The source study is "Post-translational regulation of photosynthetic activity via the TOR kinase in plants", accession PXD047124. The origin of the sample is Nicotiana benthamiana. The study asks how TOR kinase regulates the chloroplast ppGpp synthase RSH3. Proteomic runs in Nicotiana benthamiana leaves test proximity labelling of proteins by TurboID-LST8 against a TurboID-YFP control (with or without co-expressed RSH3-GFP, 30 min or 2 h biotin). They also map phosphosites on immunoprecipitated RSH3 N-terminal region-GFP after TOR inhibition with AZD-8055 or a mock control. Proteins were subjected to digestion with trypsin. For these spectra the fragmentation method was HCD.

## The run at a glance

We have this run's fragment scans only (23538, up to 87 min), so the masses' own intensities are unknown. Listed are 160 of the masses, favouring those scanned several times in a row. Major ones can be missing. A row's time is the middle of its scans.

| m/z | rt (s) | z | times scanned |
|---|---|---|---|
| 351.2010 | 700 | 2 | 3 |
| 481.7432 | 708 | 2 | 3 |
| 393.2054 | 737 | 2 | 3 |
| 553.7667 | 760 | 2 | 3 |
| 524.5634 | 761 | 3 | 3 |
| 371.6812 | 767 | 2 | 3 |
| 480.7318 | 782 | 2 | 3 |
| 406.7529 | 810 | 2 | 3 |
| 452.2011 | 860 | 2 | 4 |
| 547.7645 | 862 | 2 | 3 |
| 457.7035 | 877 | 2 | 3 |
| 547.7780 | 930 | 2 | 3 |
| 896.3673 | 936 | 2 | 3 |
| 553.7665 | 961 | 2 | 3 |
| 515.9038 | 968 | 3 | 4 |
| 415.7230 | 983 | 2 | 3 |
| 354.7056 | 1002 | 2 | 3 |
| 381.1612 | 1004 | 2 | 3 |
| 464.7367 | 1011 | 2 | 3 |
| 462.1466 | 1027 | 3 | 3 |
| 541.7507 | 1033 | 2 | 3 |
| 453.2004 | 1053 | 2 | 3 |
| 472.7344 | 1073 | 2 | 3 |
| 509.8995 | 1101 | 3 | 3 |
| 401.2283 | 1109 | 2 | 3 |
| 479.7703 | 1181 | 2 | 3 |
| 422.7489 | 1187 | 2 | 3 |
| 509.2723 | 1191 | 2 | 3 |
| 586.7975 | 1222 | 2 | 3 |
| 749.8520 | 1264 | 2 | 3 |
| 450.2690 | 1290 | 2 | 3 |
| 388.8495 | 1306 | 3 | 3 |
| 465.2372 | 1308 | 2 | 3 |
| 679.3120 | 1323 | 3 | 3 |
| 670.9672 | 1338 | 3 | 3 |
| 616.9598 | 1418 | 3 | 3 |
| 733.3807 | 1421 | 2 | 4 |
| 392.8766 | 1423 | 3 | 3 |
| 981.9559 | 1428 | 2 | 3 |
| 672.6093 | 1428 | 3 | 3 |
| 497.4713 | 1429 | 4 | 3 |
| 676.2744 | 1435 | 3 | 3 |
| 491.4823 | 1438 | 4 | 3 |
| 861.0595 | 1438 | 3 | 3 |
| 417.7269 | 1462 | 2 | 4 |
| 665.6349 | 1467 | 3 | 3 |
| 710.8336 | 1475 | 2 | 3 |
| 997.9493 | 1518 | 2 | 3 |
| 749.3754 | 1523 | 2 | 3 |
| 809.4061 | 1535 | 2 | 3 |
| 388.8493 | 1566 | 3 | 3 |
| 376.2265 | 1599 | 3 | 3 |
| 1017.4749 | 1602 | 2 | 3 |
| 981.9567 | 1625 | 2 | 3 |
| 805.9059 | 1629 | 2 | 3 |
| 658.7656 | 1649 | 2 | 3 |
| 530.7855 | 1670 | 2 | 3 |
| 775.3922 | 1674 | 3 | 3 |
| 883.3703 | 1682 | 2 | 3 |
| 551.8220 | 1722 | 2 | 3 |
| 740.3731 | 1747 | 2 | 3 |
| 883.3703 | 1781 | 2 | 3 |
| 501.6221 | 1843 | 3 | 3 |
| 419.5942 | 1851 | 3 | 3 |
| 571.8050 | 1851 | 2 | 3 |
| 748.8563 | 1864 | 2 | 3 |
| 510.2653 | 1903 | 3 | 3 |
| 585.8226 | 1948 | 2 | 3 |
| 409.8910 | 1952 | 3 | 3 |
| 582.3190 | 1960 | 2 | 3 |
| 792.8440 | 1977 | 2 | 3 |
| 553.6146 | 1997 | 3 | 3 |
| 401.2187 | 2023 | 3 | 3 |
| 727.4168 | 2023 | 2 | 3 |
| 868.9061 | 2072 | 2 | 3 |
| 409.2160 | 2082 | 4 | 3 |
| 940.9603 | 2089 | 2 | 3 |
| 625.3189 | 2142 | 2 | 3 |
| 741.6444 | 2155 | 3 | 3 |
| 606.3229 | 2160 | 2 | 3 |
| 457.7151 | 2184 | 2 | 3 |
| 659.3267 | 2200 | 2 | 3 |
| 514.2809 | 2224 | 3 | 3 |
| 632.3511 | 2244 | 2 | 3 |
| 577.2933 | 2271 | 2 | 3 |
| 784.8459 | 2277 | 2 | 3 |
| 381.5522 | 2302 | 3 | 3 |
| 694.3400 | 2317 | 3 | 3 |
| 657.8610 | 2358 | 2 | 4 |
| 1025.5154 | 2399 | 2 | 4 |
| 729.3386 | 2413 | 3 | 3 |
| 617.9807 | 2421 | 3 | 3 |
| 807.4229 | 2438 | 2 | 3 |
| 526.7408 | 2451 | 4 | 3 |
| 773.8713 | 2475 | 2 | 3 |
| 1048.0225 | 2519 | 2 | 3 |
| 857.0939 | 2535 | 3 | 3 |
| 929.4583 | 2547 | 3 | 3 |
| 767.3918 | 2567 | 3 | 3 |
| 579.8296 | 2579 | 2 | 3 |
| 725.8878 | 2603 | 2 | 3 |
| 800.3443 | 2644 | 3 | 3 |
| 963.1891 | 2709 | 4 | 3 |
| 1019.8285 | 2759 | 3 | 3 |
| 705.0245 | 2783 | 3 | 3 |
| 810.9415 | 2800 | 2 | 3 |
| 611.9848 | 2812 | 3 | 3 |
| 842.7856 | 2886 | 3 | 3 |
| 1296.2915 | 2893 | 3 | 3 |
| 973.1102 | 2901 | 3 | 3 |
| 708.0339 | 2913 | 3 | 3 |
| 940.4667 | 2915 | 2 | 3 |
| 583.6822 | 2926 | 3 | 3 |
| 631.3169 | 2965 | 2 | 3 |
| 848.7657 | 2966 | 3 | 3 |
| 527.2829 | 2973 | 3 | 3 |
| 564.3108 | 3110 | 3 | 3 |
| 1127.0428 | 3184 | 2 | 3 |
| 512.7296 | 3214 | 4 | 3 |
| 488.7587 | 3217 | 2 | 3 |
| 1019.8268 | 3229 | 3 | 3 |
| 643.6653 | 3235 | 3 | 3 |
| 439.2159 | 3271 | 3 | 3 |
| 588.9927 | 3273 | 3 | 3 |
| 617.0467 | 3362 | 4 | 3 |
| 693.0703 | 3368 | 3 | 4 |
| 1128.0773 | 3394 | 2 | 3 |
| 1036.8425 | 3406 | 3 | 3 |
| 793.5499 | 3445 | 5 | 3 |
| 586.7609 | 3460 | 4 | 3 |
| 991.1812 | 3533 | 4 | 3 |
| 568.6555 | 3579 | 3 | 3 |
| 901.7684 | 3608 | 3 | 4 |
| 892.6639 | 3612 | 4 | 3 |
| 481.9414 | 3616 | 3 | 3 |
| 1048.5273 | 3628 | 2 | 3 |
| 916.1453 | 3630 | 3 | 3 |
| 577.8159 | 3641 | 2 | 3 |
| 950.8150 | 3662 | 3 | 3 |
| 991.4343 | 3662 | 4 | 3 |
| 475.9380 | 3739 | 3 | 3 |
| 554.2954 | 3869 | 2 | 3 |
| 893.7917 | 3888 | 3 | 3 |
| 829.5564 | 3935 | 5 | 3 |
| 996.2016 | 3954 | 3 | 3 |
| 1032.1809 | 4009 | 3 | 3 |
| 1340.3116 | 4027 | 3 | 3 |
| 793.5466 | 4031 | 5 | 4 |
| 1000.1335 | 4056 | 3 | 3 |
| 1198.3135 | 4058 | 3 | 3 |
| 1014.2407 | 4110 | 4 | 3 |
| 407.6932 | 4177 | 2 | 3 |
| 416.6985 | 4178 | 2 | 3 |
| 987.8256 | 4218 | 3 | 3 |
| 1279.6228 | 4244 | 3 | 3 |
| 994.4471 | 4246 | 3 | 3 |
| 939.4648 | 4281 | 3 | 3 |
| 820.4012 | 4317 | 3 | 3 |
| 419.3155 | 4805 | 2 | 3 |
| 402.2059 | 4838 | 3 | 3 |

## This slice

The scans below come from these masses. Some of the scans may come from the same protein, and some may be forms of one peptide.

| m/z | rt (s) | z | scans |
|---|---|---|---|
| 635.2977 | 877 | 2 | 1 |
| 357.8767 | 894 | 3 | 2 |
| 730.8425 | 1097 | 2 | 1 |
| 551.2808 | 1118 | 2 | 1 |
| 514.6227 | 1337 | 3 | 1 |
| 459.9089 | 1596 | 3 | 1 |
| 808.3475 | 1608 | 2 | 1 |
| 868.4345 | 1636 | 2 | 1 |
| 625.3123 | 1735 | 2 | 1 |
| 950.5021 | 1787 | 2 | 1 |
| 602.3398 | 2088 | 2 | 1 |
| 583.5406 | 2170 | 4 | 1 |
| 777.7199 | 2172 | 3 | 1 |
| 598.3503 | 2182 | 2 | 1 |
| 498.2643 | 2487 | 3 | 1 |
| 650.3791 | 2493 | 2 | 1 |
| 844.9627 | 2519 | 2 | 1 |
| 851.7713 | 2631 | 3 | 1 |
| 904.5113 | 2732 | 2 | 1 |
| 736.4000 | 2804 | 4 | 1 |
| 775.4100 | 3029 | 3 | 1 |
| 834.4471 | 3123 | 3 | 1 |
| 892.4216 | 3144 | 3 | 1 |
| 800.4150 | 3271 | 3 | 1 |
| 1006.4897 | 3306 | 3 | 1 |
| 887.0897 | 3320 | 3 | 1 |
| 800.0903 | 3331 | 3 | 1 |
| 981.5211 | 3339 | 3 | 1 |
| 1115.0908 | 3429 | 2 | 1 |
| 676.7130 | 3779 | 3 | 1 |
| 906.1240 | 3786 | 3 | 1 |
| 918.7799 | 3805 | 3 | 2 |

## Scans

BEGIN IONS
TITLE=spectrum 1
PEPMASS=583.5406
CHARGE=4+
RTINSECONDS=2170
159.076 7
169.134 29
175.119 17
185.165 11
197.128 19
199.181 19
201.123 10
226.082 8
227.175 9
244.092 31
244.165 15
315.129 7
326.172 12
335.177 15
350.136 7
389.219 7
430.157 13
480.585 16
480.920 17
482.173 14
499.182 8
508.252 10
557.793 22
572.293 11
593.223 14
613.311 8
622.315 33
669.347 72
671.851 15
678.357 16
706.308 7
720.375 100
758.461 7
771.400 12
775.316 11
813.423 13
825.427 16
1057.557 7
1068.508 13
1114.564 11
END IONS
Sequence: DQADYISVPVEGPYKPPHYR
ID confidence: confident
Also possible: -
Ion assignments:
720.375: y12++
669.347: y5+
622.315: y10++
244.092: b2+
169.134: int(VP-CO)
557.793: y9++
197.128: int(VP)
175.119: y1+
480.920: y12+++ M+1
480.585: y12+++
335.177: y5++
671.851: y11++
593.223: b5+
430.157: b4+
813.423: y14++
326.172: int(PVE)
572.293: y4+
201.123: int(IS)
226.082: b2-H2O+
613.311: y10-H2O++
389.219: int(PYK)
1057.557: y8+
315.129: b3+
350.136: int(ADY)
706.308: b6+

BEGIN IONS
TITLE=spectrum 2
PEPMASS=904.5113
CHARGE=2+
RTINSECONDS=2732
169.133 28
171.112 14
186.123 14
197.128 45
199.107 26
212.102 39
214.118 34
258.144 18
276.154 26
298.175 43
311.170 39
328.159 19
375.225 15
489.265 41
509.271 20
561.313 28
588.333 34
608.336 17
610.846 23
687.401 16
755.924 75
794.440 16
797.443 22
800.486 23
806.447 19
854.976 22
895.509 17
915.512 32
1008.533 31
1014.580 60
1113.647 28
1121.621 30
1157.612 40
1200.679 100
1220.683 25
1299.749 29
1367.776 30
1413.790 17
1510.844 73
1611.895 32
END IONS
Sequence: VPTPNVSVVDLVVNVEK
ID confidence: confident
Also possible: -
Ion assignments:
1200.679: y11+
755.924: y14++
1510.844: y14+
1014.580: y9+
197.128: b2+
298.175: b3+
489.265: y4+
212.102: int(PN)
311.170: int(PNV)
588.333: y5+
214.118: int(NV)
1611.895: y15+
915.512: y8+
1008.533: b10+
1121.621: b11+
1299.749: y12+
1113.647: y10+
169.133: a2+
276.154: y2+
199.107: int(PT)
1220.683: b12+
800.486: y7+
854.976: y16++
797.443: y15-H2O++
509.271: b5+
806.447: y15++
258.144: y2-H2O+
1413.790: y13+
608.336: b6+
895.509: precursor-H2O++
687.401: y6+
794.440: b8+
375.225: y3+
186.123: int(NV-CO)
171.112: int(PT-CO)

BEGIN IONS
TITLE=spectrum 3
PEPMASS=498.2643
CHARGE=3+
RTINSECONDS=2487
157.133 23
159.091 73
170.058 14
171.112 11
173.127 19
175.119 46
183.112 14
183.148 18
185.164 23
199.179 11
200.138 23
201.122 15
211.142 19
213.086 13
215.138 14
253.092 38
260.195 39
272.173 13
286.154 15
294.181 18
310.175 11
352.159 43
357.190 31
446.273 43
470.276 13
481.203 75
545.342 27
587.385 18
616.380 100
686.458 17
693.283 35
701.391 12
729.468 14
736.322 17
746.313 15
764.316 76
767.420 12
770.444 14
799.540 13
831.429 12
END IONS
Sequence: DHVEPDAIAVWLK
ID confidence: confident
Also possible: -
Ion assignments:
616.380: y5+
764.316: b7+
481.203: b4+
159.091: imm W
446.273: y3+
352.159: b3+
260.195: y2+
253.092: b2+
693.283: b6+
357.190: int(AVW)
545.342: y4+
736.322: a7+
286.154: int(VW)
746.313: b7-H2O+
729.468: y6+
470.276: int(IAVW)
213.086: int(PD)
171.112: int(AV)

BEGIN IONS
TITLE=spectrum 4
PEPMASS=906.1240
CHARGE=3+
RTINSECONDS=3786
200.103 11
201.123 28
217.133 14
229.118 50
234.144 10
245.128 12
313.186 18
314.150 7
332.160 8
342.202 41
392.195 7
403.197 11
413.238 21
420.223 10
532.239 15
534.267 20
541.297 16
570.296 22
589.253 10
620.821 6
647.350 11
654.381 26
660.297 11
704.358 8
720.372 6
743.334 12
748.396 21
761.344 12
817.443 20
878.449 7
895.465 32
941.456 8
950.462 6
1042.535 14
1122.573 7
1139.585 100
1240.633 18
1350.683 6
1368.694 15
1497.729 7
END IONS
Sequence: DLLAQLYPSFAEGATPFFTLNWSK
ID confidence: confident
Also possible: -
Ion assignments:
1139.585: y9+
229.118: b2+
342.202: b3+
895.465: y7+
201.123: a2+
654.381: b6+
570.296: y9++
413.238: b4+
748.396: y6+
534.267: y4+
817.443: b7+
313.186: int(LAQ)
1240.633: y10+
541.297: b5+
532.239: int(PSFAE)
1368.694: y12+
1042.535: y8+
217.133: int(PF-CO)
245.128: int(PF)
403.197: y3-NH3+
200.103: int(AQ)
647.350: y5+
420.223: y3+
234.144: y2+
941.456: y17-H2O++
332.160: int(PSF)
392.195: int(PFF)
314.150: int(PSF-H2O)
1497.729: y13+
720.372: int(PFFTLN)
620.821: y10++
1350.683: y12-H2O+
950.462: y17++

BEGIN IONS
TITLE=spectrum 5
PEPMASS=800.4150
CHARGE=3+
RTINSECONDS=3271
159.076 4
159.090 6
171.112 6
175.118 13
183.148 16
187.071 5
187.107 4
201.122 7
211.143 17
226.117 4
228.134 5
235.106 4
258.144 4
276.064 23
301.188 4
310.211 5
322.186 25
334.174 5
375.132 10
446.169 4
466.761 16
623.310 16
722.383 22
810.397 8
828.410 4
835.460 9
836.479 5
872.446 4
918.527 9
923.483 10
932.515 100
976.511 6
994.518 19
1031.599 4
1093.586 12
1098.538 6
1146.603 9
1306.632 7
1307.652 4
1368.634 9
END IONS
Sequence: AADGPLN[+0.9840]GILAVC[+57.0215]DVPLVSVDFR
ID confidence: fairly confident
Also possible: -
Ion assignments:
932.515: y8+
322.186: y2+
276.064: int(C[+57.0215]D)
722.383: y6+
994.518: b11+
211.143: int(PL)
466.761: y8++
183.148: int(PL-CO)
623.310: y5+
175.118: y1+
1093.586: b12+
375.132: int(VC[+57.0215]D)
923.483: b10+
1368.634: b14+
835.460: y7+
1146.603: y10+
810.397: b9+
1306.632: y11+
171.112: int(GI)
976.511: b11-H2O+
187.071: int(AD)
310.211: int(VPL)
159.076: int(AD-CO)
446.169: int(AVC[+57.0215]D)
1031.599: y9+
187.107: int(VS)

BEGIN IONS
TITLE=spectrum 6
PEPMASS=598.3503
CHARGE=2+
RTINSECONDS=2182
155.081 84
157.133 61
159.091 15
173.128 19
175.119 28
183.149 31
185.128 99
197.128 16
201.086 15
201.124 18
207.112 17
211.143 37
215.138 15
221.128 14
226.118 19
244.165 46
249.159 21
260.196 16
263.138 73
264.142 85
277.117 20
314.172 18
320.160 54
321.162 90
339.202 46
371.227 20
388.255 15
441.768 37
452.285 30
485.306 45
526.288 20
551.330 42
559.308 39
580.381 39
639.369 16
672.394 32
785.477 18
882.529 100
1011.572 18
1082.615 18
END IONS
Sequence: IAEPLLSDLPK
ID confidence: confident
Also possible: -
Ion assignments:
882.529: y8+
185.128: b2+
157.133: a2+
244.165: y2+
559.308: y5+
441.768: y8++
672.394: y6+
526.288: int(PLLSD)
1011.572: y9+
1082.615: y10+
785.477: y7+
314.172: b3+
639.369: int(PLLSDL)

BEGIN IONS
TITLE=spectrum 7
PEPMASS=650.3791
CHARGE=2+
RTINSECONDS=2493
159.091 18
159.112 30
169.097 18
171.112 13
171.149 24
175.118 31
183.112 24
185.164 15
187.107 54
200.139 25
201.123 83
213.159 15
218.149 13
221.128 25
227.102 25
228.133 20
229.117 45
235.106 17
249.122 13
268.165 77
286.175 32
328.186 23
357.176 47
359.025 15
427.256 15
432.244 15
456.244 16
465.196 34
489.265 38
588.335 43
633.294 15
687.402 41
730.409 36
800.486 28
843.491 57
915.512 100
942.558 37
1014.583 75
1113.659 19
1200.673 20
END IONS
Relative to scan 2, the neutral mass is about 508.26 Da lighter. The peaks in common include that scan's y4+, y5+, y6+, y7+, y8+, y9+, y10+ and y11+. Moved by the same mass: scan 2's b8+ to 286.175 (b3+ here).
Sequence: VSVVDLVVNVEK
ID confidence: confident
Also possible: -
Ion assignments:
915.512: y8+
201.123: int(DL-CO)
268.165: b3-H2O+
1014.583: y9+
187.107: b2+
229.117: int(DL)
588.335: y5+
687.402: y6+
489.265: y4+
286.175: b3+
159.112: a2+
800.486: y7+
328.186: int(VDL)
1200.673: y11+
1113.659: y10+
169.097: b2-H2O+
427.256: int(VVDL)
185.164: int(LV-CO)
213.159: int(LV)

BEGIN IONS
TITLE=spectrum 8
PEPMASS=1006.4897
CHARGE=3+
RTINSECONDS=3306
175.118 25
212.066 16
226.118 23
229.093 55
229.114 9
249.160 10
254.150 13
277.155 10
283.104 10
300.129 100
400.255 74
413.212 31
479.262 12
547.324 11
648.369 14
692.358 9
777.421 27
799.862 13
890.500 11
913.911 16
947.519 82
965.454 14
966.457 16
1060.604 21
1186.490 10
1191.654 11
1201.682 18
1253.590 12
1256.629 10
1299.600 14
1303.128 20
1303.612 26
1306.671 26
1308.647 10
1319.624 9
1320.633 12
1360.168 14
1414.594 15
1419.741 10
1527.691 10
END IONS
Sequence: NNAIVC[+57.0215]NIGHFDNEIDMLGLETFPGVK
ID confidence: confident
Also possible: -
Ion assignments:
300.129: b3+
947.519: y9+
400.255: y4+
229.093: b2+
413.212: b4+
777.421: y7+
1306.671: y12+
1060.604: y10+
1303.128: y23++
212.066: b2-NH3+
913.911: b16++
648.369: y6+
254.150: int(PGV)
799.862: b14++
1253.590: y22++
547.324: y5+
1191.654: y11+
890.500: y8+
283.104: b3-NH3+
1419.741: y13+

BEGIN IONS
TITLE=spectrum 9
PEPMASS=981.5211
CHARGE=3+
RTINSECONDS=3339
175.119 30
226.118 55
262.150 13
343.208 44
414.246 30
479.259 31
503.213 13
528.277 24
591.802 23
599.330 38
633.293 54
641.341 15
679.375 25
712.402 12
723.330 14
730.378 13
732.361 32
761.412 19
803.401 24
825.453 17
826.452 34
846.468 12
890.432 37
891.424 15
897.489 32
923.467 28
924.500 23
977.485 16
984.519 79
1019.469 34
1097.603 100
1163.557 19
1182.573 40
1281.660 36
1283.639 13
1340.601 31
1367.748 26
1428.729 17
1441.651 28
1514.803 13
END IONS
Sequence: KANVDPSLVEEVFFGNVLSANLGQAPAR
ID confidence: confident
Also possible: -
Ion assignments:
1097.603: y11+
984.519: y10+
343.208: y3+
599.330: y6+
1281.660: b12+
826.452: y8+
897.489: y9+
414.246: y4+
175.119: y1+
923.467: b17++
1367.748: y14+
528.277: b5+
591.802: b11++
924.500: b9+
1428.729: b13+
825.453: b8+
641.341: b12++
1514.803: y15+
712.402: y7+

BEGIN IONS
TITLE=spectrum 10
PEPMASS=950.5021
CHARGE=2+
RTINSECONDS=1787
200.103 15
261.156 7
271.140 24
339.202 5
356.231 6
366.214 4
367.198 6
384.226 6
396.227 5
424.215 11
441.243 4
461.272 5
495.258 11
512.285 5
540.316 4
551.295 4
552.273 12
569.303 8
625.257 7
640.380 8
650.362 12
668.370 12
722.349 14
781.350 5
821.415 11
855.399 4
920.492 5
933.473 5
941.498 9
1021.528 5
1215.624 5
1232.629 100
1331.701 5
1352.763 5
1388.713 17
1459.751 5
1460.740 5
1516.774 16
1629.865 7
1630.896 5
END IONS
Sequence: QAALGAGIP[+15.9949]NTVVC[+57.0215]TAVNK
ID confidence: doubtful
Also possible: -
Ion assignments:
271.140: b3+
1388.713: y13+
1516.774: y15+
200.103: b2+
552.273: b7-NH3+
424.215: b5-NH3+
495.258: b6-NH3+
941.498: precursor-H2O++
569.303: b7+
261.156: y2+
1629.865: y16+
384.226: b4+
356.231: a4+
367.198: b4-NH3+
1459.751: y14+
1331.701: y12+
512.285: b6+
366.214: b4-H2O+
551.295: b7-H2O+
441.243: b5+

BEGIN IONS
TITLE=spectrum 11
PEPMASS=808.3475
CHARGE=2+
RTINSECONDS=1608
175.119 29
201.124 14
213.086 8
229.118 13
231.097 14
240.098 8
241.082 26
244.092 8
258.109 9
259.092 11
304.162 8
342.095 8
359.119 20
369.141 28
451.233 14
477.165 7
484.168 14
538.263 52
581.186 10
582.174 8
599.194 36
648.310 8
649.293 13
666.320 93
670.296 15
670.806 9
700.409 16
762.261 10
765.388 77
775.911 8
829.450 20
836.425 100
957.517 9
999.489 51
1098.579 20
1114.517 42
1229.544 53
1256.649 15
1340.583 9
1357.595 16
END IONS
Sequence: EEQDDYAVQSFER
ID confidence: confident
Also possible: -
Ion assignments:
836.425: y7+
666.320: y5+
765.388: y6+
1229.544: y10+
538.263: y4+
999.489: y8+
1114.517: y9+
599.194: b5-H2O+
175.119: y1+
369.141: b3-H2O+
241.082: b2-H2O+
359.119: int(QDD)
1357.595: y11+
670.296: y11-H2O++
484.168: b4-H2O+
451.233: y3+
231.097: a2+
649.293: y5-NH3+
259.092: b2+
762.261: b6-H2O+
1340.583: y11-NH3+
258.109: int(EQ)
304.162: y2+
240.098: int(EQ-H2O)
244.092: int(QD)
648.310: y5-H2O+

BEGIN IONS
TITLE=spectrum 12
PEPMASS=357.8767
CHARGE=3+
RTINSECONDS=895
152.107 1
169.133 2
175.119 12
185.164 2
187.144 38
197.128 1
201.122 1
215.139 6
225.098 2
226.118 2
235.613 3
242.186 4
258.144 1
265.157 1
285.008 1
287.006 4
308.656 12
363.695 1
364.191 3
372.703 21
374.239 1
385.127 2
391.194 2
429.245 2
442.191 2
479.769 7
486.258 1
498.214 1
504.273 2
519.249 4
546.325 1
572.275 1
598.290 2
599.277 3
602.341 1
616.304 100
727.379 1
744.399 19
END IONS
Sequence: ITIKPQTDR
ID confidence: confident
Also possible: -
Ion assignments:
616.304: y5+
187.144: a2+
372.703: y6++
744.399: y6+
175.119: y1+
308.656: y5++
479.769: y8++
215.139: b2+
519.249: y4+
242.186: int(IK)
364.191: y6-NH3++
599.277: y5-NH3+
226.118: int(PQ)
429.245: y7++
391.194: y3+
598.290: y5-H2O+
442.191: int(PQTD)
197.128: b2-H2O+
363.695: y6-H2O++
727.379: y6-NH3+

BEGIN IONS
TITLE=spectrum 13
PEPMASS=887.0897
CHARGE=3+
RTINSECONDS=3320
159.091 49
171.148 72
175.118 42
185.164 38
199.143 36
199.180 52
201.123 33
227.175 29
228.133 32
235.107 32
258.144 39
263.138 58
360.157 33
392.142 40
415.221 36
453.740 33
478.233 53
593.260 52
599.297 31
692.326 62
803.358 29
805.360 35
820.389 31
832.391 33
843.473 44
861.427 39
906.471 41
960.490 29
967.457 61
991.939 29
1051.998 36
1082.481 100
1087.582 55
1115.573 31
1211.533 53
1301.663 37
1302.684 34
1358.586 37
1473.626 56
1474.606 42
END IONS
Sequence: LLKPFDEPFVDFEDFQVDAMEK
ID confidence: confident
Also possible: -
Ion assignments:
1082.481: y9+
692.326: y6+
967.457: y8+
1473.626: y12+
1087.582: b9+
1211.533: y10+
478.233: y4+
593.260: y5+
199.180: a2+
843.473: b7+
392.142: int(FDE)
258.144: y2-H2O+
1301.663: b11+
1358.586: y11+
360.157: int(PFD)
228.133: int(QV)
820.389: y7+
803.358: y7-NH3+
227.175: b2+

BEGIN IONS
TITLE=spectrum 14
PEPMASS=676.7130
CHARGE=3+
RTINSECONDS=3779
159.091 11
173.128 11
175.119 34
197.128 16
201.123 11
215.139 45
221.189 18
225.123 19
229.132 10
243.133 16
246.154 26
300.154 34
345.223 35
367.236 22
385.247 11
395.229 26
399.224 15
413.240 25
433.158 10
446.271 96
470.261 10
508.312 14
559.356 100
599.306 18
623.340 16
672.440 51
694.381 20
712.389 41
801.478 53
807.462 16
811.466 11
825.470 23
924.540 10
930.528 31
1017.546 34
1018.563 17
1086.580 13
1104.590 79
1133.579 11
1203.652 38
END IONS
Sequence: ELGLIDAIVSSEELLTVAR
ID confidence: leaning
Also possible: -
Ion assignments:
559.356: y5+
446.271: y4+
1104.590: y10+
801.478: y7+
672.440: y6+
215.139: a2+
712.389: b7+
1203.652: y11+
345.223: y3+
175.119: y1+
300.154: b3+
1017.546: y9+
930.528: y8+
395.229: b4-H2O+
246.154: y2+
413.240: b4+
825.470: b8+
225.123: b2-H2O+
243.133: b2+
807.462: b8-H2O+
623.340: b6-H2O+
399.224: int(GLID)
508.312: b5-H2O+
1086.580: y10-H2O+
173.128: int(TV-CO)
201.123: int(TV)
433.158: int(SSEE)
924.540: b9+
229.132: y2-NH3+

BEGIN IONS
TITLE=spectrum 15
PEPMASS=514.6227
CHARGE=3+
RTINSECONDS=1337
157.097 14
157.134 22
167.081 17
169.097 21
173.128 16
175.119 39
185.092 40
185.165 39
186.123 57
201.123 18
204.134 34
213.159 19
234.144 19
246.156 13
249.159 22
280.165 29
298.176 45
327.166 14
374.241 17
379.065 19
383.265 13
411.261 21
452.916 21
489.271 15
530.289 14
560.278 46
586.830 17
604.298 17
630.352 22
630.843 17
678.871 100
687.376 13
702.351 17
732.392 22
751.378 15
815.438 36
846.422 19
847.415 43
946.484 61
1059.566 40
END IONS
Sequence: GKPSIIVDKDDGLGK
ID confidence: confident
Also possible: -
Ion assignments:
678.871: y13++
946.484: y9+
186.123: b2+
298.176: int(PSI)
847.415: y8+
1059.566: y10+
185.092: int(PS)
185.165: int(IV-CO)
204.134: y2+
280.165: int(PSI-H2O)
732.392: y7+
630.352: y12++
169.097: b2-NH3+
452.916: y13+++
411.261: int(PSII)
213.159: int(IV)
201.123: int(SI)
604.298: y6+
167.081: int(PS-H2O)
374.241: y4+
586.830: y11++
173.128: int(SI-CO)
489.271: y5+
157.097: int(PS-CO)
530.289: y10++

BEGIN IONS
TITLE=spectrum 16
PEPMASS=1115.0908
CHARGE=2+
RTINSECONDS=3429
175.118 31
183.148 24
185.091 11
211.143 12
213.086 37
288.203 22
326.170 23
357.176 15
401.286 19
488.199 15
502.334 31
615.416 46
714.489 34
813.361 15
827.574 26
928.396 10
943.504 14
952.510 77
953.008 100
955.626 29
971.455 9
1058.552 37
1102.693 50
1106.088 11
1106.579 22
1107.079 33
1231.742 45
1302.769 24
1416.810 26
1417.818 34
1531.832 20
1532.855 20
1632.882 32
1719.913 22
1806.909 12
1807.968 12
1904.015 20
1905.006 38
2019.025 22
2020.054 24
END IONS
Sequence: LPDPSSTDNAEFQLVLTIIR
ID confidence: confident
Also possible: -
Ion assignments:
953.008: y17++ M+1
952.510: y17++
1102.693: y9+
615.416: y5+
1231.742: y10+
1905.006: y17+ M+1
213.086: int(PD)
1058.552: y19++
1417.818: y12+ M+1
714.489: y6+
1107.079: precursor-NH3++ M+1
1632.882: y14+
175.118: y1+
502.334: y4+
955.626: y8+
1416.810: y12+
827.574: y7+
183.148: a2+
1302.769: y11+
326.170: b3+
1719.913: y15+
288.203: y2+
1106.579: precursor-NH3++
2019.025: y18+
1531.832: y13+
1904.015: y17+
401.286: y3+
813.361: b8+
488.199: int(PSSTD)
943.504: y17-H2O++
211.143: b2+
185.091: int(PS)
1106.088: precursor-H2O++

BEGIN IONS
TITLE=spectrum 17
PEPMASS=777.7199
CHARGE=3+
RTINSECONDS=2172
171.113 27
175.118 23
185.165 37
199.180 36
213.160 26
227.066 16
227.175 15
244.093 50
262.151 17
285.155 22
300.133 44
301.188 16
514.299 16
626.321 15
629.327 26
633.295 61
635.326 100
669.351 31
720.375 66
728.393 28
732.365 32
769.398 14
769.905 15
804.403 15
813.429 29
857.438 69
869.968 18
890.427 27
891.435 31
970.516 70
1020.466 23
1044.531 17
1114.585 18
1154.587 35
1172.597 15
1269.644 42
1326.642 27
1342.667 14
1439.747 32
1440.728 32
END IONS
The same neutral mass as scan 1, at another charge and at about the same time. The peaks in common include scan 1's b2+, y1+, y5+, y12++ and y14++.
Sequence: DQADYISVPVEGPYKPPHYR
ID confidence: fairly confident
Also possible: -
Ion assignments:
720.375: y12++
244.093: b2+
1439.747: y12+
669.351: y5+
813.429: y14++
175.118: y1+
869.968: y15++
1114.585: y9+
1044.531: y18++
227.066: b2-NH3+
769.905: y13++
1342.667: y11+

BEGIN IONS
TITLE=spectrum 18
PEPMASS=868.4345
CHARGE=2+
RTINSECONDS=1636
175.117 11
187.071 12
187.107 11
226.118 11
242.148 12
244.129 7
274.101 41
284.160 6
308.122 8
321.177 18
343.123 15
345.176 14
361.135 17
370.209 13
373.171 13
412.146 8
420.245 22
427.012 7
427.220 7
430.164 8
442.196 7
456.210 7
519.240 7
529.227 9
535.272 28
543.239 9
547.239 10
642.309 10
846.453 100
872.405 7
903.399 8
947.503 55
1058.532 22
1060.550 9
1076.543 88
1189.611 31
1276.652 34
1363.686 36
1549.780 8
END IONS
Sequence: VSGESSLETPTIDVSSK
ID confidence: tentative
Also possible: VSGESSIETPTIDVSSK, tentative
Ion assignments, assuming the first:
846.453: y8+
1076.543: y10+
947.503: y9+
274.101: int(SGE)
1363.686: y13+
1276.652: y12+
1189.611: y11+
535.272: y5+
1058.532: y10-H2O+
420.245: y4+
321.177: y3+
361.135: int(SGES)
345.176: a4+
373.171: b4+
187.071: int(GE)
187.107: b2+
226.118: b3-H2O+
547.239: b6+
642.309: b7-H2O+
529.227: b6-H2O+
442.196: b5-H2O+
872.405: b9-H2O+
244.129: b3+
427.220: int(PTID)
519.240: a6+

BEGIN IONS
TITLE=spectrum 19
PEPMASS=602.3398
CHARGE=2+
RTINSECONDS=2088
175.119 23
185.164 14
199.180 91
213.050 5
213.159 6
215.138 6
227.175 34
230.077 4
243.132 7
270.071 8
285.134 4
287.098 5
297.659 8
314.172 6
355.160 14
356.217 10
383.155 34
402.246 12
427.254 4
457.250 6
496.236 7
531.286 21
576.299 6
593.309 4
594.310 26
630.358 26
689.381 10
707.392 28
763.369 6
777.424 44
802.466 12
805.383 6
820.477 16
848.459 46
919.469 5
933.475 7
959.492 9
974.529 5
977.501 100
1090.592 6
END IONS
Sequence: LIEAFVEQVR
ID confidence: confident
Also possible: -
Ion assignments:
977.501: y8+
199.180: a2+
848.459: y7+
777.424: y6+
227.175: b2+
630.358: y5+
175.119: y1+
531.286: y4+
402.246: y3+
356.217: b3+
959.492: y8-H2O+
243.132: int(IE)
215.138: int(IE-CO)
1090.592: y9+
314.172: int(IEA)
427.254: b4+

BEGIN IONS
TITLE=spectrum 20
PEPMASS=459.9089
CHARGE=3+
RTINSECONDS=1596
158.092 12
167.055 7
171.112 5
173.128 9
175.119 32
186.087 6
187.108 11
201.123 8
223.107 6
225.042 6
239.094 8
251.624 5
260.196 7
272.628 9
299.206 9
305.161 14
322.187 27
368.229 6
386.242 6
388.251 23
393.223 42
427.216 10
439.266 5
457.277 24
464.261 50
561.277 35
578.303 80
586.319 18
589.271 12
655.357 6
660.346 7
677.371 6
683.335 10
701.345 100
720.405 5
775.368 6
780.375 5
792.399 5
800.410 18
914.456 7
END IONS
Sequence: KGISAEDVNAAFR
ID confidence: confident
Also possible: -
Ion assignments:
701.345: b7+
578.303: y5+
464.261: y4+
393.223: y3+
561.277: y5-NH3+
175.119: y1+
322.187: y2+
457.277: b5+
586.319: b6+
800.410: b8+
305.161: y2-NH3+
158.092: y1-NH3+
683.335: b7-H2O+
299.206: b3+
173.128: int(IS-CO)
201.123: int(IS)
660.346: y6-NH3+
914.456: b9+
677.371: y6+
386.242: b4+
775.368: y7-NH3+
368.229: b4-H2O+
186.087: int(NA)
792.399: y7+
439.266: b5-H2O+
171.112: int(GI)

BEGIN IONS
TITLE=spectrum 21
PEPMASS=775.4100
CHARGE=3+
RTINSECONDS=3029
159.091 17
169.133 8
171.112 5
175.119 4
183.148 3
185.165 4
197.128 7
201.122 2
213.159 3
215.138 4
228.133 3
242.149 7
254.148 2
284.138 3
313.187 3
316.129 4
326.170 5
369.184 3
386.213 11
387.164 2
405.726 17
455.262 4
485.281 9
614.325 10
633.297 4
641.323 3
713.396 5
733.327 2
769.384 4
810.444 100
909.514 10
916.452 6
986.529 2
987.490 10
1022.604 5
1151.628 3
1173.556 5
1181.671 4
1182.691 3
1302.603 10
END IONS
Sequence: GIAAQEAGAFAWEIVPVEVPGGR
ID confidence: fairly confident
Also possible: -
Ion assignments:
810.444: y8+
159.091: imm W
405.726: y8++
386.213: y4+
614.325: y6+
987.490: b11+
909.514: y9+
1302.603: b13+
485.281: y5+
169.133: int(VP-CO)
197.128: int(VP)
242.149: b3+
916.452: b10+
713.396: y7+
1173.556: b12+
171.112: b2+
326.170: int(PVE)
1022.604: y10+
769.384: b9+
175.119: y1+
455.262: y9++
185.165: int(IV-CO)
316.129: int(WE)
369.184: y4-NH3+
213.159: int(IV)
1151.628: y11+
641.323: b7+
313.187: b4+
387.164: int(AWE)
254.148: int(VPG)

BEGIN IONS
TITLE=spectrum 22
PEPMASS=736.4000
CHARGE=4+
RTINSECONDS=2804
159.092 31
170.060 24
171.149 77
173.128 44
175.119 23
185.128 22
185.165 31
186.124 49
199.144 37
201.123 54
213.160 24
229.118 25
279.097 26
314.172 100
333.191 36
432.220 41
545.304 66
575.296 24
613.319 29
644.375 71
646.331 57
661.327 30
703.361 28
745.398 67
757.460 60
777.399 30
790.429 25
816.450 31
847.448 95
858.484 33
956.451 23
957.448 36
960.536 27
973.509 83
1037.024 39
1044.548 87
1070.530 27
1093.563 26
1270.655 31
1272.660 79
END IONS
Sequence: ITIKPQTDRW[+15.9949]VFPDTNSGIIVLAEGR
ID confidence: doubtful
Also possible: -
Ion assignments:
314.172: y6-NH3++
644.375: y6+
545.304: y5+
757.460: y7+
432.220: y4+
1037.024: b18++
159.092: imm W
1093.563: b19++
175.119: y1+

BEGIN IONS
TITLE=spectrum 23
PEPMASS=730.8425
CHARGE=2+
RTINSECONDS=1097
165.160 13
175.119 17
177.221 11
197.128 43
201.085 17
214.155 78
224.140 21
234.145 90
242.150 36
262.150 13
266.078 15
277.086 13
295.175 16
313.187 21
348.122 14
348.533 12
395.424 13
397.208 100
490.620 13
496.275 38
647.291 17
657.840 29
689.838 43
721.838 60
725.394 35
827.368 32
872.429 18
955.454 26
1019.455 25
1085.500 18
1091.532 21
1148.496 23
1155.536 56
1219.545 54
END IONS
Sequence: QLAEM[+15.9949]M[+15.9949]TQVYSK
ID confidence: confident
Also possible: -
Ion assignments:
397.208: y3+
234.145: y2+
214.155: a2+
721.838: precursor-H2O++
1155.536: y10-CH4SO+
1219.545: y10+
496.275: y4+
242.150: b2+
955.454: y8-CH4SO+
1019.455: y8+
1148.496: y9+
224.140: b2-H2O+
313.187: b3+
872.429: y7+
201.085: int(AE)
295.175: b3-H2O+
348.122: int(AEM[+15.9949])
277.086: int(EM[+15.9949])

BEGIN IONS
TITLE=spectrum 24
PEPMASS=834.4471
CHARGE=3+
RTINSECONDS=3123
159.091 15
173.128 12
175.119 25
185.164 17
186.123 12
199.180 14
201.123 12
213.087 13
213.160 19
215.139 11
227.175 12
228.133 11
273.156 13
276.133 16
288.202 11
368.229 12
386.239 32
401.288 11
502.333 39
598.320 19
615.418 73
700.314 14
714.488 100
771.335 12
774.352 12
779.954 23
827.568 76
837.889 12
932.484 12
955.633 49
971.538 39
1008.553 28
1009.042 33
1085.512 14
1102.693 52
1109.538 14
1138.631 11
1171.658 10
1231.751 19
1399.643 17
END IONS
Compared with scan 16, this peptide measures about 272.15 Da heavier. Shared peaks include scan 16's y3+, y4+, y5+, y6+, y7+, y8+, y9+ and y10+. Shifted by that mass: that scan's b3+ to 598.320 (b6+ here), b8+ to 1085.512 (b11+ here).
Sequence: SGKLPDPSSTDNAEFQLVLTIIR
ID confidence: confident
Also possible: -
Ion assignments:
714.488: y6+
827.568: y7+
615.418: y5+
1102.693: y9+
955.633: y8+
502.333: y4+
386.239: b4+
175.119: y1+
213.160: int(LV)
598.320: b6+
1231.751: y10+
185.164: int(LV-CO)
1399.643: b14+
276.133: int(FQ)
700.314: b14++
1085.512: b11+
199.180: int(II-CO)
213.087: int(PD)
273.156: b3+
837.889: b16++
368.229: b4-H2O+
227.175: int(II)
186.123: int(GK)
401.288: y3+
215.139: int(LT)
288.202: y2+

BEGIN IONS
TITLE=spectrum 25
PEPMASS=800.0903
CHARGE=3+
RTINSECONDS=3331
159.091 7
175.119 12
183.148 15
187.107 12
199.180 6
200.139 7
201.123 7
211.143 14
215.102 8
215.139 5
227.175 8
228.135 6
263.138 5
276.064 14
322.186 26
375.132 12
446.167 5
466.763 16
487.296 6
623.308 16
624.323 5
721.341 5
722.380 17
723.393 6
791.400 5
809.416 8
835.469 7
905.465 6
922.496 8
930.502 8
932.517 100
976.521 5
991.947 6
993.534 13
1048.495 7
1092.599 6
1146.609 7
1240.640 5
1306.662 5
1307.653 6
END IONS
Against scan 5, this peptide measures about 0.97 Da lighter. Shared peaks include scan 5's y1+, y2+, y5+, y6+, y7+, y8+, y8++ and y10+. Shifted by that mass: that scan's b9+ to 809.416, b10+ to 922.496, b11+ to 993.534, b12+ to 1092.599.
Sequence: AADGPLNGILAVC[+57.0215]DVPLVSVDFR
ID confidence: fairly confident
Also possible: -
Ion assignments:
932.517: y8+
322.186: y2+
722.380: y6+
623.308: y5+
466.763: y8++
183.148: int(PL-CO)
211.143: int(PL)
276.064: int(C[+57.0215]D)
993.534: b11+
187.107: int(VS)
175.119: y1+
375.132: int(VC[+57.0215]D)
922.496: b10+
809.416: b9+
215.102: int(DV)
227.175: int(IL)
1146.609: y10+
200.139: int(LN-CO)
835.469: y7+
905.465: b10-NH3+
1092.599: b12+
199.180: int(IL-CO)
228.135: int(LN)
446.167: int(AVC[+57.0215]D)
791.400: b9-H2O+

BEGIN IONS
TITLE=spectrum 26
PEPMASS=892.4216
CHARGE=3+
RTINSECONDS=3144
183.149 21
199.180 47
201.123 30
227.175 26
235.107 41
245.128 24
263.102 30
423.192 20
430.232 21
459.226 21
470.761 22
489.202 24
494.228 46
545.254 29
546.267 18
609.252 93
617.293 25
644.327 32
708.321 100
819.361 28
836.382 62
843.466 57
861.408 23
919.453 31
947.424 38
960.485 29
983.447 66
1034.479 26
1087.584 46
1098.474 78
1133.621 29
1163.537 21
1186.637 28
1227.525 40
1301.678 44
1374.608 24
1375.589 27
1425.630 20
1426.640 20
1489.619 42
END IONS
Against scan 13, this peptide measures about 16.00 Da heavier. The peaks in common include scan 13's b2+, b7+, b9+ and b11+. Shifted by that mass: scan 13's y4+ to 494.228, y5+ to 609.252, y6+ to 708.321, y7+ to 836.382, y8+ to 983.447.
Sequence: LLKPFDEPFVDFEDFQVDAM[+15.9949]EK
ID confidence: confident
Also possible: -
Ion assignments:
708.321: y6+
609.252: y5+
1098.474: y9+
983.447: y8+
836.382: y7+
843.466: b7+
199.180: a2+
494.228: y4+
1087.584: b9+
1301.678: b11+
1489.619: y12+
235.107: int(FD-CO)
1227.525: y10+
644.327: y6-CH4SO+
919.453: y8-CH4SO+
263.102: int(FD)
545.254: y5-CH4SO+
819.361: y7-NH3+
1186.637: b10+
227.175: b2+
1034.479: y9-CH4SO+
1374.608: y11+
245.128: int(PF)
470.761: b8++
459.226: int(PFVD)
430.232: y4-CH4SO+
423.192: y3+

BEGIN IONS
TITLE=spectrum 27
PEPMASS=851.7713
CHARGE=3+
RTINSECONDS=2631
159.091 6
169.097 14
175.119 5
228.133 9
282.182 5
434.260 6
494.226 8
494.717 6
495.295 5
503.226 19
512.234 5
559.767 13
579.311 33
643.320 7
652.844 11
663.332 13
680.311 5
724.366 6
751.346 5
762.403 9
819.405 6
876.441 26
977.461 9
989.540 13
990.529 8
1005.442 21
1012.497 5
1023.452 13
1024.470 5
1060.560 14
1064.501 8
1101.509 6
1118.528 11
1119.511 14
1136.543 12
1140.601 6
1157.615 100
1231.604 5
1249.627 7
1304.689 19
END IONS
Sequence: LYQM[+15.9949]QANGTLLFPAINVNDSVTK
ID confidence: confident
Also possible: -
Ion assignments:
1157.615: y11+
579.311: y11++
876.441: y8+
1005.442: b9-H2O+
1304.689: y12+
1060.560: y10+
1119.511: b10-NH3+
169.097: int(PA)
989.540: y9+
1023.452: b9+
663.332: y6+
1136.543: b10+
652.844: y12++
1118.528: b10-H2O+
228.133: int(IN)
762.403: y7+
1249.627: b11+
1140.601: y11-NH3+
434.260: y4+
282.182: int(PAI)
1231.604: b11-H2O+
680.311: b5+
495.295: int(PAINV)
751.346: b6+

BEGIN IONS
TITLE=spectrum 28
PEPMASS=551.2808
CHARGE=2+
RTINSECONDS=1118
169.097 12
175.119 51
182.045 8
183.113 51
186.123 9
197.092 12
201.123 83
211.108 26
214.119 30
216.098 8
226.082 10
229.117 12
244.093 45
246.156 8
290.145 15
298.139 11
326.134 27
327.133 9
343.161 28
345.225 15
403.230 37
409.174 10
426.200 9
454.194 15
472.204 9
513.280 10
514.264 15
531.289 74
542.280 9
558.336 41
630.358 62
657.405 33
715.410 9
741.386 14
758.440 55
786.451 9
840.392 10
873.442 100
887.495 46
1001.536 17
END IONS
Sequence: EVDQVQLDR
ID confidence: confident
Also possible: -
Ion assignments:
873.442: y7+
201.123: a2+
531.289: y4+
630.358: y5+
175.119: y1+
244.093: int(DQ)
403.230: y3+
343.161: int(VDQ)
326.134: b3-H2O+
211.108: b2-H2O+
514.264: y4-NH3+
454.194: b4-H2O+
290.145: y2+
741.386: y6-NH3+
229.117: b2+
513.280: y4-H2O+
542.280: precursor-H2O++
472.204: b4+
216.098: int(DQ-CO)

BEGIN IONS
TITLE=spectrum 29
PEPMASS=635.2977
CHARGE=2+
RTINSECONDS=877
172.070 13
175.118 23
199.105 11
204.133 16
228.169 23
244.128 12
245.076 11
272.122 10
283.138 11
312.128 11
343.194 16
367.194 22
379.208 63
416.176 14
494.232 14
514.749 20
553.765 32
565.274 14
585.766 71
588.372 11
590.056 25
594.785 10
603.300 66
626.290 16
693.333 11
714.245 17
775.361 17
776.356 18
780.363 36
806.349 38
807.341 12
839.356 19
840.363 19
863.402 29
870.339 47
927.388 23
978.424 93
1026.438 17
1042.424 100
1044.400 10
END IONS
Sequence: VKDM[+15.9949]SQADFGR
ID confidence: confident
Also possible: -
Ion assignments:
1042.424: y9+
978.424: y9-CH4SO+
585.766: y10++
379.208: y3+
780.363: y7+
553.765: y10-CH4SO++
228.169: b2+
927.388: y8+
175.118: y1+
776.356: b7+
626.290: precursor-H2O++
343.194: b3+
565.274: y5+
494.232: y4+
244.128: int(KD)
693.333: y6+
283.138: y5++

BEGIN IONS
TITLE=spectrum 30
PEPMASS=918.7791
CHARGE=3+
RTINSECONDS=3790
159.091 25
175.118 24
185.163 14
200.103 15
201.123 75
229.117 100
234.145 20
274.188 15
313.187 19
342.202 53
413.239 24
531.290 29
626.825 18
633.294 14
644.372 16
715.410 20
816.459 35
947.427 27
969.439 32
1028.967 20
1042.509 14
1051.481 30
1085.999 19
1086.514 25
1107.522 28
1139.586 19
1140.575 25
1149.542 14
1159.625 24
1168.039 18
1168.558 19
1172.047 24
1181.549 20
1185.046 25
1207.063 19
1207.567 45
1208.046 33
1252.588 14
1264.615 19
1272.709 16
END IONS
Sequence: DLLAQLYPSFAEGATPFFTLNWSK, carrying a potassium ion in place of a proton (+37.956 Da) at an undetermined site
ID confidence: tentative
Also possible: -
Ion assignments:
229.117: b2+
201.123: a2+
342.202: b3+
1207.567: y21++ M+1
969.439: y17++
1107.522: y19++
159.091: imm W
413.239: b4+
234.145: y2+
313.187: int(LAQ)
1139.586: y9+
1207.063: y21++

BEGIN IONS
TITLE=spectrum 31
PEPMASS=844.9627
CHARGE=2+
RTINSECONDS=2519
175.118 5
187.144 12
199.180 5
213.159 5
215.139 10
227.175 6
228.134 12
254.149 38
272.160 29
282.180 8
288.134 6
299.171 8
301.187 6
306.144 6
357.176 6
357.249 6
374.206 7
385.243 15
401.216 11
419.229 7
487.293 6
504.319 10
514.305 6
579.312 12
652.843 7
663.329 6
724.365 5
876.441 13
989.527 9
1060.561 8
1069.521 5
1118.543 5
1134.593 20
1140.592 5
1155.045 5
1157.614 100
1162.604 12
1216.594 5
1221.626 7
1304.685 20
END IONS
Compared with scan 27, the neutral mass is about 864.38 Da lighter. Shared peaks include scan 27's y6+, y8+, y9+, y10+, y11+, y11++, y12+ and y12++. Moved by the same mass: that scan's b10+ to 272.160 (b3+ here), b11+ to 385.243 (b4+ here).
Sequence: GTLLFPAINVNDSVTK
ID confidence: fairly confident
Also possible: -
Ion assignments:
1157.614: y11+
254.149: b3-H2O+
272.160: b3+
1304.685: y12+
385.243: b4+
876.441: y8+
579.312: y11++
228.134: int(IN)
187.144: int(TL-CO)
215.139: int(TL)
989.527: y9+
282.180: int(PAI)
1060.561: y10+
299.171: int(AIN)
652.843: y12++
663.329: y6+
514.305: b5-H2O+
357.249: a4+
227.175: int(LL)
1140.592: y11-NH3+
199.180: int(LL-CO)

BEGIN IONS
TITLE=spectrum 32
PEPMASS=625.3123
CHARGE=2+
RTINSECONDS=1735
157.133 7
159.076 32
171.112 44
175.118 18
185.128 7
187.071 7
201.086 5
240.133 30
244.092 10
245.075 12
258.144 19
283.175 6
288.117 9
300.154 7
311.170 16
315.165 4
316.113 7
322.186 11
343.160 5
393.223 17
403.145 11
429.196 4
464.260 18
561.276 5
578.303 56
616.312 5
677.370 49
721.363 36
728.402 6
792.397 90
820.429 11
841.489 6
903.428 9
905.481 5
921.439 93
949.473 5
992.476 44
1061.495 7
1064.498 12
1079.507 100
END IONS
Against scan 20, the neutral mass is about 128.09 Da lighter. Recurring here: that scan's y1+, y2+, y3+, y4+, y5+, y6+ and y7+. Moved by the same mass: scan 20's b3+ to 171.112 (b2+ here), b4+ to 258.144 (b3+ here).
Sequence: GISAEDVNAAFR
ID confidence: confident
Also possible: -
Ion assignments:
1079.507: y10+
921.439: y8+
792.397: y7+
578.303: y5+
677.370: y6+
992.476: y9+
171.112: b2+
159.076: int(SA)
240.133: b3-H2O+
258.144: b3+
175.118: y1+
464.260: y4+
393.223: y3+
311.170: b4-H2O+
245.075: int(ED)
403.145: int(SAED)
322.186: y2+
903.428: y8-H2O+
288.117: int(SAE)
1061.495: y10-H2O+
316.113: int(AED)
561.276: y5-NH3+
201.086: int(AE)

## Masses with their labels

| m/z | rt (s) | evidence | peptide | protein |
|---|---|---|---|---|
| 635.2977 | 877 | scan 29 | VKDM[+15.9949]SQADFGR | SAHH |
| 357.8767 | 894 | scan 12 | ITIKPQTDR | SAHH |
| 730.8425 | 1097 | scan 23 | QLAEM[+15.9949]M[+15.9949]TQVYSK | UDP-glucuronate decarboxylase (A0A1U7VER7) |
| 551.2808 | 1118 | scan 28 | EVDQVQLDR | Mitochondrial-processing peptidase subunit alpha-like (A0A1U7X9T2) |
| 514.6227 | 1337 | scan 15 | GKPSIIVDKDDGLGK | AACT1 |
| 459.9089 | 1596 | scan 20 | KGISAEDVNAAFR | Glyceraldehyde-3-phosphate dehydrogenase (A0A1S4AE99) |
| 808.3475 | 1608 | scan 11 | EEQDDYAVQSFER | AACT1 |
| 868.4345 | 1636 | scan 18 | VSGESSLETPTIDVSSK (I or L uncertain) | UDP-glucuronate decarboxylase (A0A1U7VER7) |
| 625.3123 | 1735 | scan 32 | GISAEDVNAAFR | Glyceraldehyde-3-phosphate dehydrogenase (A0A1S4AE99) |
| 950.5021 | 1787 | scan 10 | QAALGAGIP[+15.9949]NTVVC[+57.0215]TAVNK (only a guess) | AACT1, if the peptide is right |
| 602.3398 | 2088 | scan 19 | LIEAFVEQVR | Ribonuclease (A0A1U7WAW0) |
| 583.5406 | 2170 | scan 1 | DQADYISVPVEGPYKPPHYR | a variant or close relative of SAHH |
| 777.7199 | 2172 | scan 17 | DQADYISVPVEGPYKPPHYR | a variant or close relative of SAHH |
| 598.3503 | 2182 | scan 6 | IAEPLLSDLPK | a variant or close relative of Mitochondrial-processing peptidase subunit alpha-like (A0A1U7X9T2) |
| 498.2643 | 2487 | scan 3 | DHVEPDAIAVWLK | PDI2 |
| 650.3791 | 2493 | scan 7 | VSVVDLVVNVEK | Glyceraldehyde-3-phosphate dehydrogenase (A0A1S4AE99) |
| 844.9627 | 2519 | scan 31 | GTLLFPAINVNDSVTK | SAHH |
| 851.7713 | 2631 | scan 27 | LYQM[+15.9949]QANGTLLFPAINVNDSVTK | SAHH |
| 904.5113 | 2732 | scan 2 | VPTPNVSVVDLVVNVEK | Glyceraldehyde-3-phosphate dehydrogenase (A0A1S4AE99) |
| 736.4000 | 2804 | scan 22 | ITIKPQTDRW[+15.9949]VFPDTNSGIIVLAEGR (only a guess) | SAHH, if the peptide is right |
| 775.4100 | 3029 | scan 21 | GIAAQEAGAFAWEIVPVEVPGGR | AACT1 |
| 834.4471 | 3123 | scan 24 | SGKLPDPSSTDNAEFQLVLTIIR | a variant or close relative of SAHH |
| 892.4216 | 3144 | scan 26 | LLKPFDEPFVDFEDFQVDAM[+15.9949]EK | PDI2 |
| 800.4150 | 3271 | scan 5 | AADGPLN[+0.9840]GILAVC[+57.0215]DVPLVSVDFR | Glyceraldehyde-3-phosphate dehydrogenase (A0A1S4AE99) |
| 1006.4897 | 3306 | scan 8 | NNAIVC[+57.0215]NIGHFDNEIDMLGLETFPGVK | a variant or close relative of SAHH |
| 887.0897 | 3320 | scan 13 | LLKPFDEPFVDFEDFQVDAMEK | PDI2 |
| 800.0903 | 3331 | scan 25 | AADGPLNGILAVC[+57.0215]DVPLVSVDFR | Glyceraldehyde-3-phosphate dehydrogenase (A0A1S4AE99) |
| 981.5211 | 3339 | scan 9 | KANVDPSLVEEVFFGNVLSANLGQAPAR | AACT1 |
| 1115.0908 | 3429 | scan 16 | LPDPSSTDNAEFQLVLTIIR | a variant or close relative of SAHH |
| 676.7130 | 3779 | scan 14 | ELGLIDAIVSSEELLTVAR (uncertain) | - |
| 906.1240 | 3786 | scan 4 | DLLAQLYPSFAEGATPFFTLNWSK | psaA |
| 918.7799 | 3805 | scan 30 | DLLAQLYPSFAEGATPFFTLNWSK and a potassium ion in place of a proton (+37.956 Da), position not fixed by the fragments (only a guess) | psaA, if the peptide is right |

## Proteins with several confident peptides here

- Scans 1, 8, 12, 16, 17, 24, 27, 29 and 31: 8 peptides of Adenosylhomocysteinase (SAHH, P68172, Nicotiana sylvestris) or of its close relatives. Scan 22 may belong here too.
- Scans 2, 5, 7, 20, 25 and 32: 5 peptides of Glyceraldehyde-3-phosphate dehydrogenase (LOC107796678, A0A1S4AE99, Nicotiana tabacum). These scans cover residues 319-348 and 350-372 of its 449 residues.
- Scans 3, 13 and 26: 2 peptides of Protein disulfide-isomerase (PDI2, A0A9E7VCB0, Nicotiana benthamiana). These scans cover residues 213-234 and 337-349 of its 496 residues.
- Scans 6 and 28: 2 peptides of Mitochondrial-processing peptidase subunit alpha-like (LOC104231851, A0A1U7X9T2, Nicotiana sylvestris) or of its close relatives.
- Scans 9, 11, 15 and 21: 4 peptides of Acetyl-CoA acetyltransferase, cytosolic 1 (AACT1, Q5XMB8, Nicotiana tabacum). These scans cover residues 50-77 and 183-233 of its 404 residues. Scan 10 may belong here too.
- Scans 18 and 23: 2 peptides of UDP-glucuronate decarboxylase (LOC104217910, A0A1U7VER7, Nicotiana sylvestris). These scans cover residues 297-325 of its 386 residues.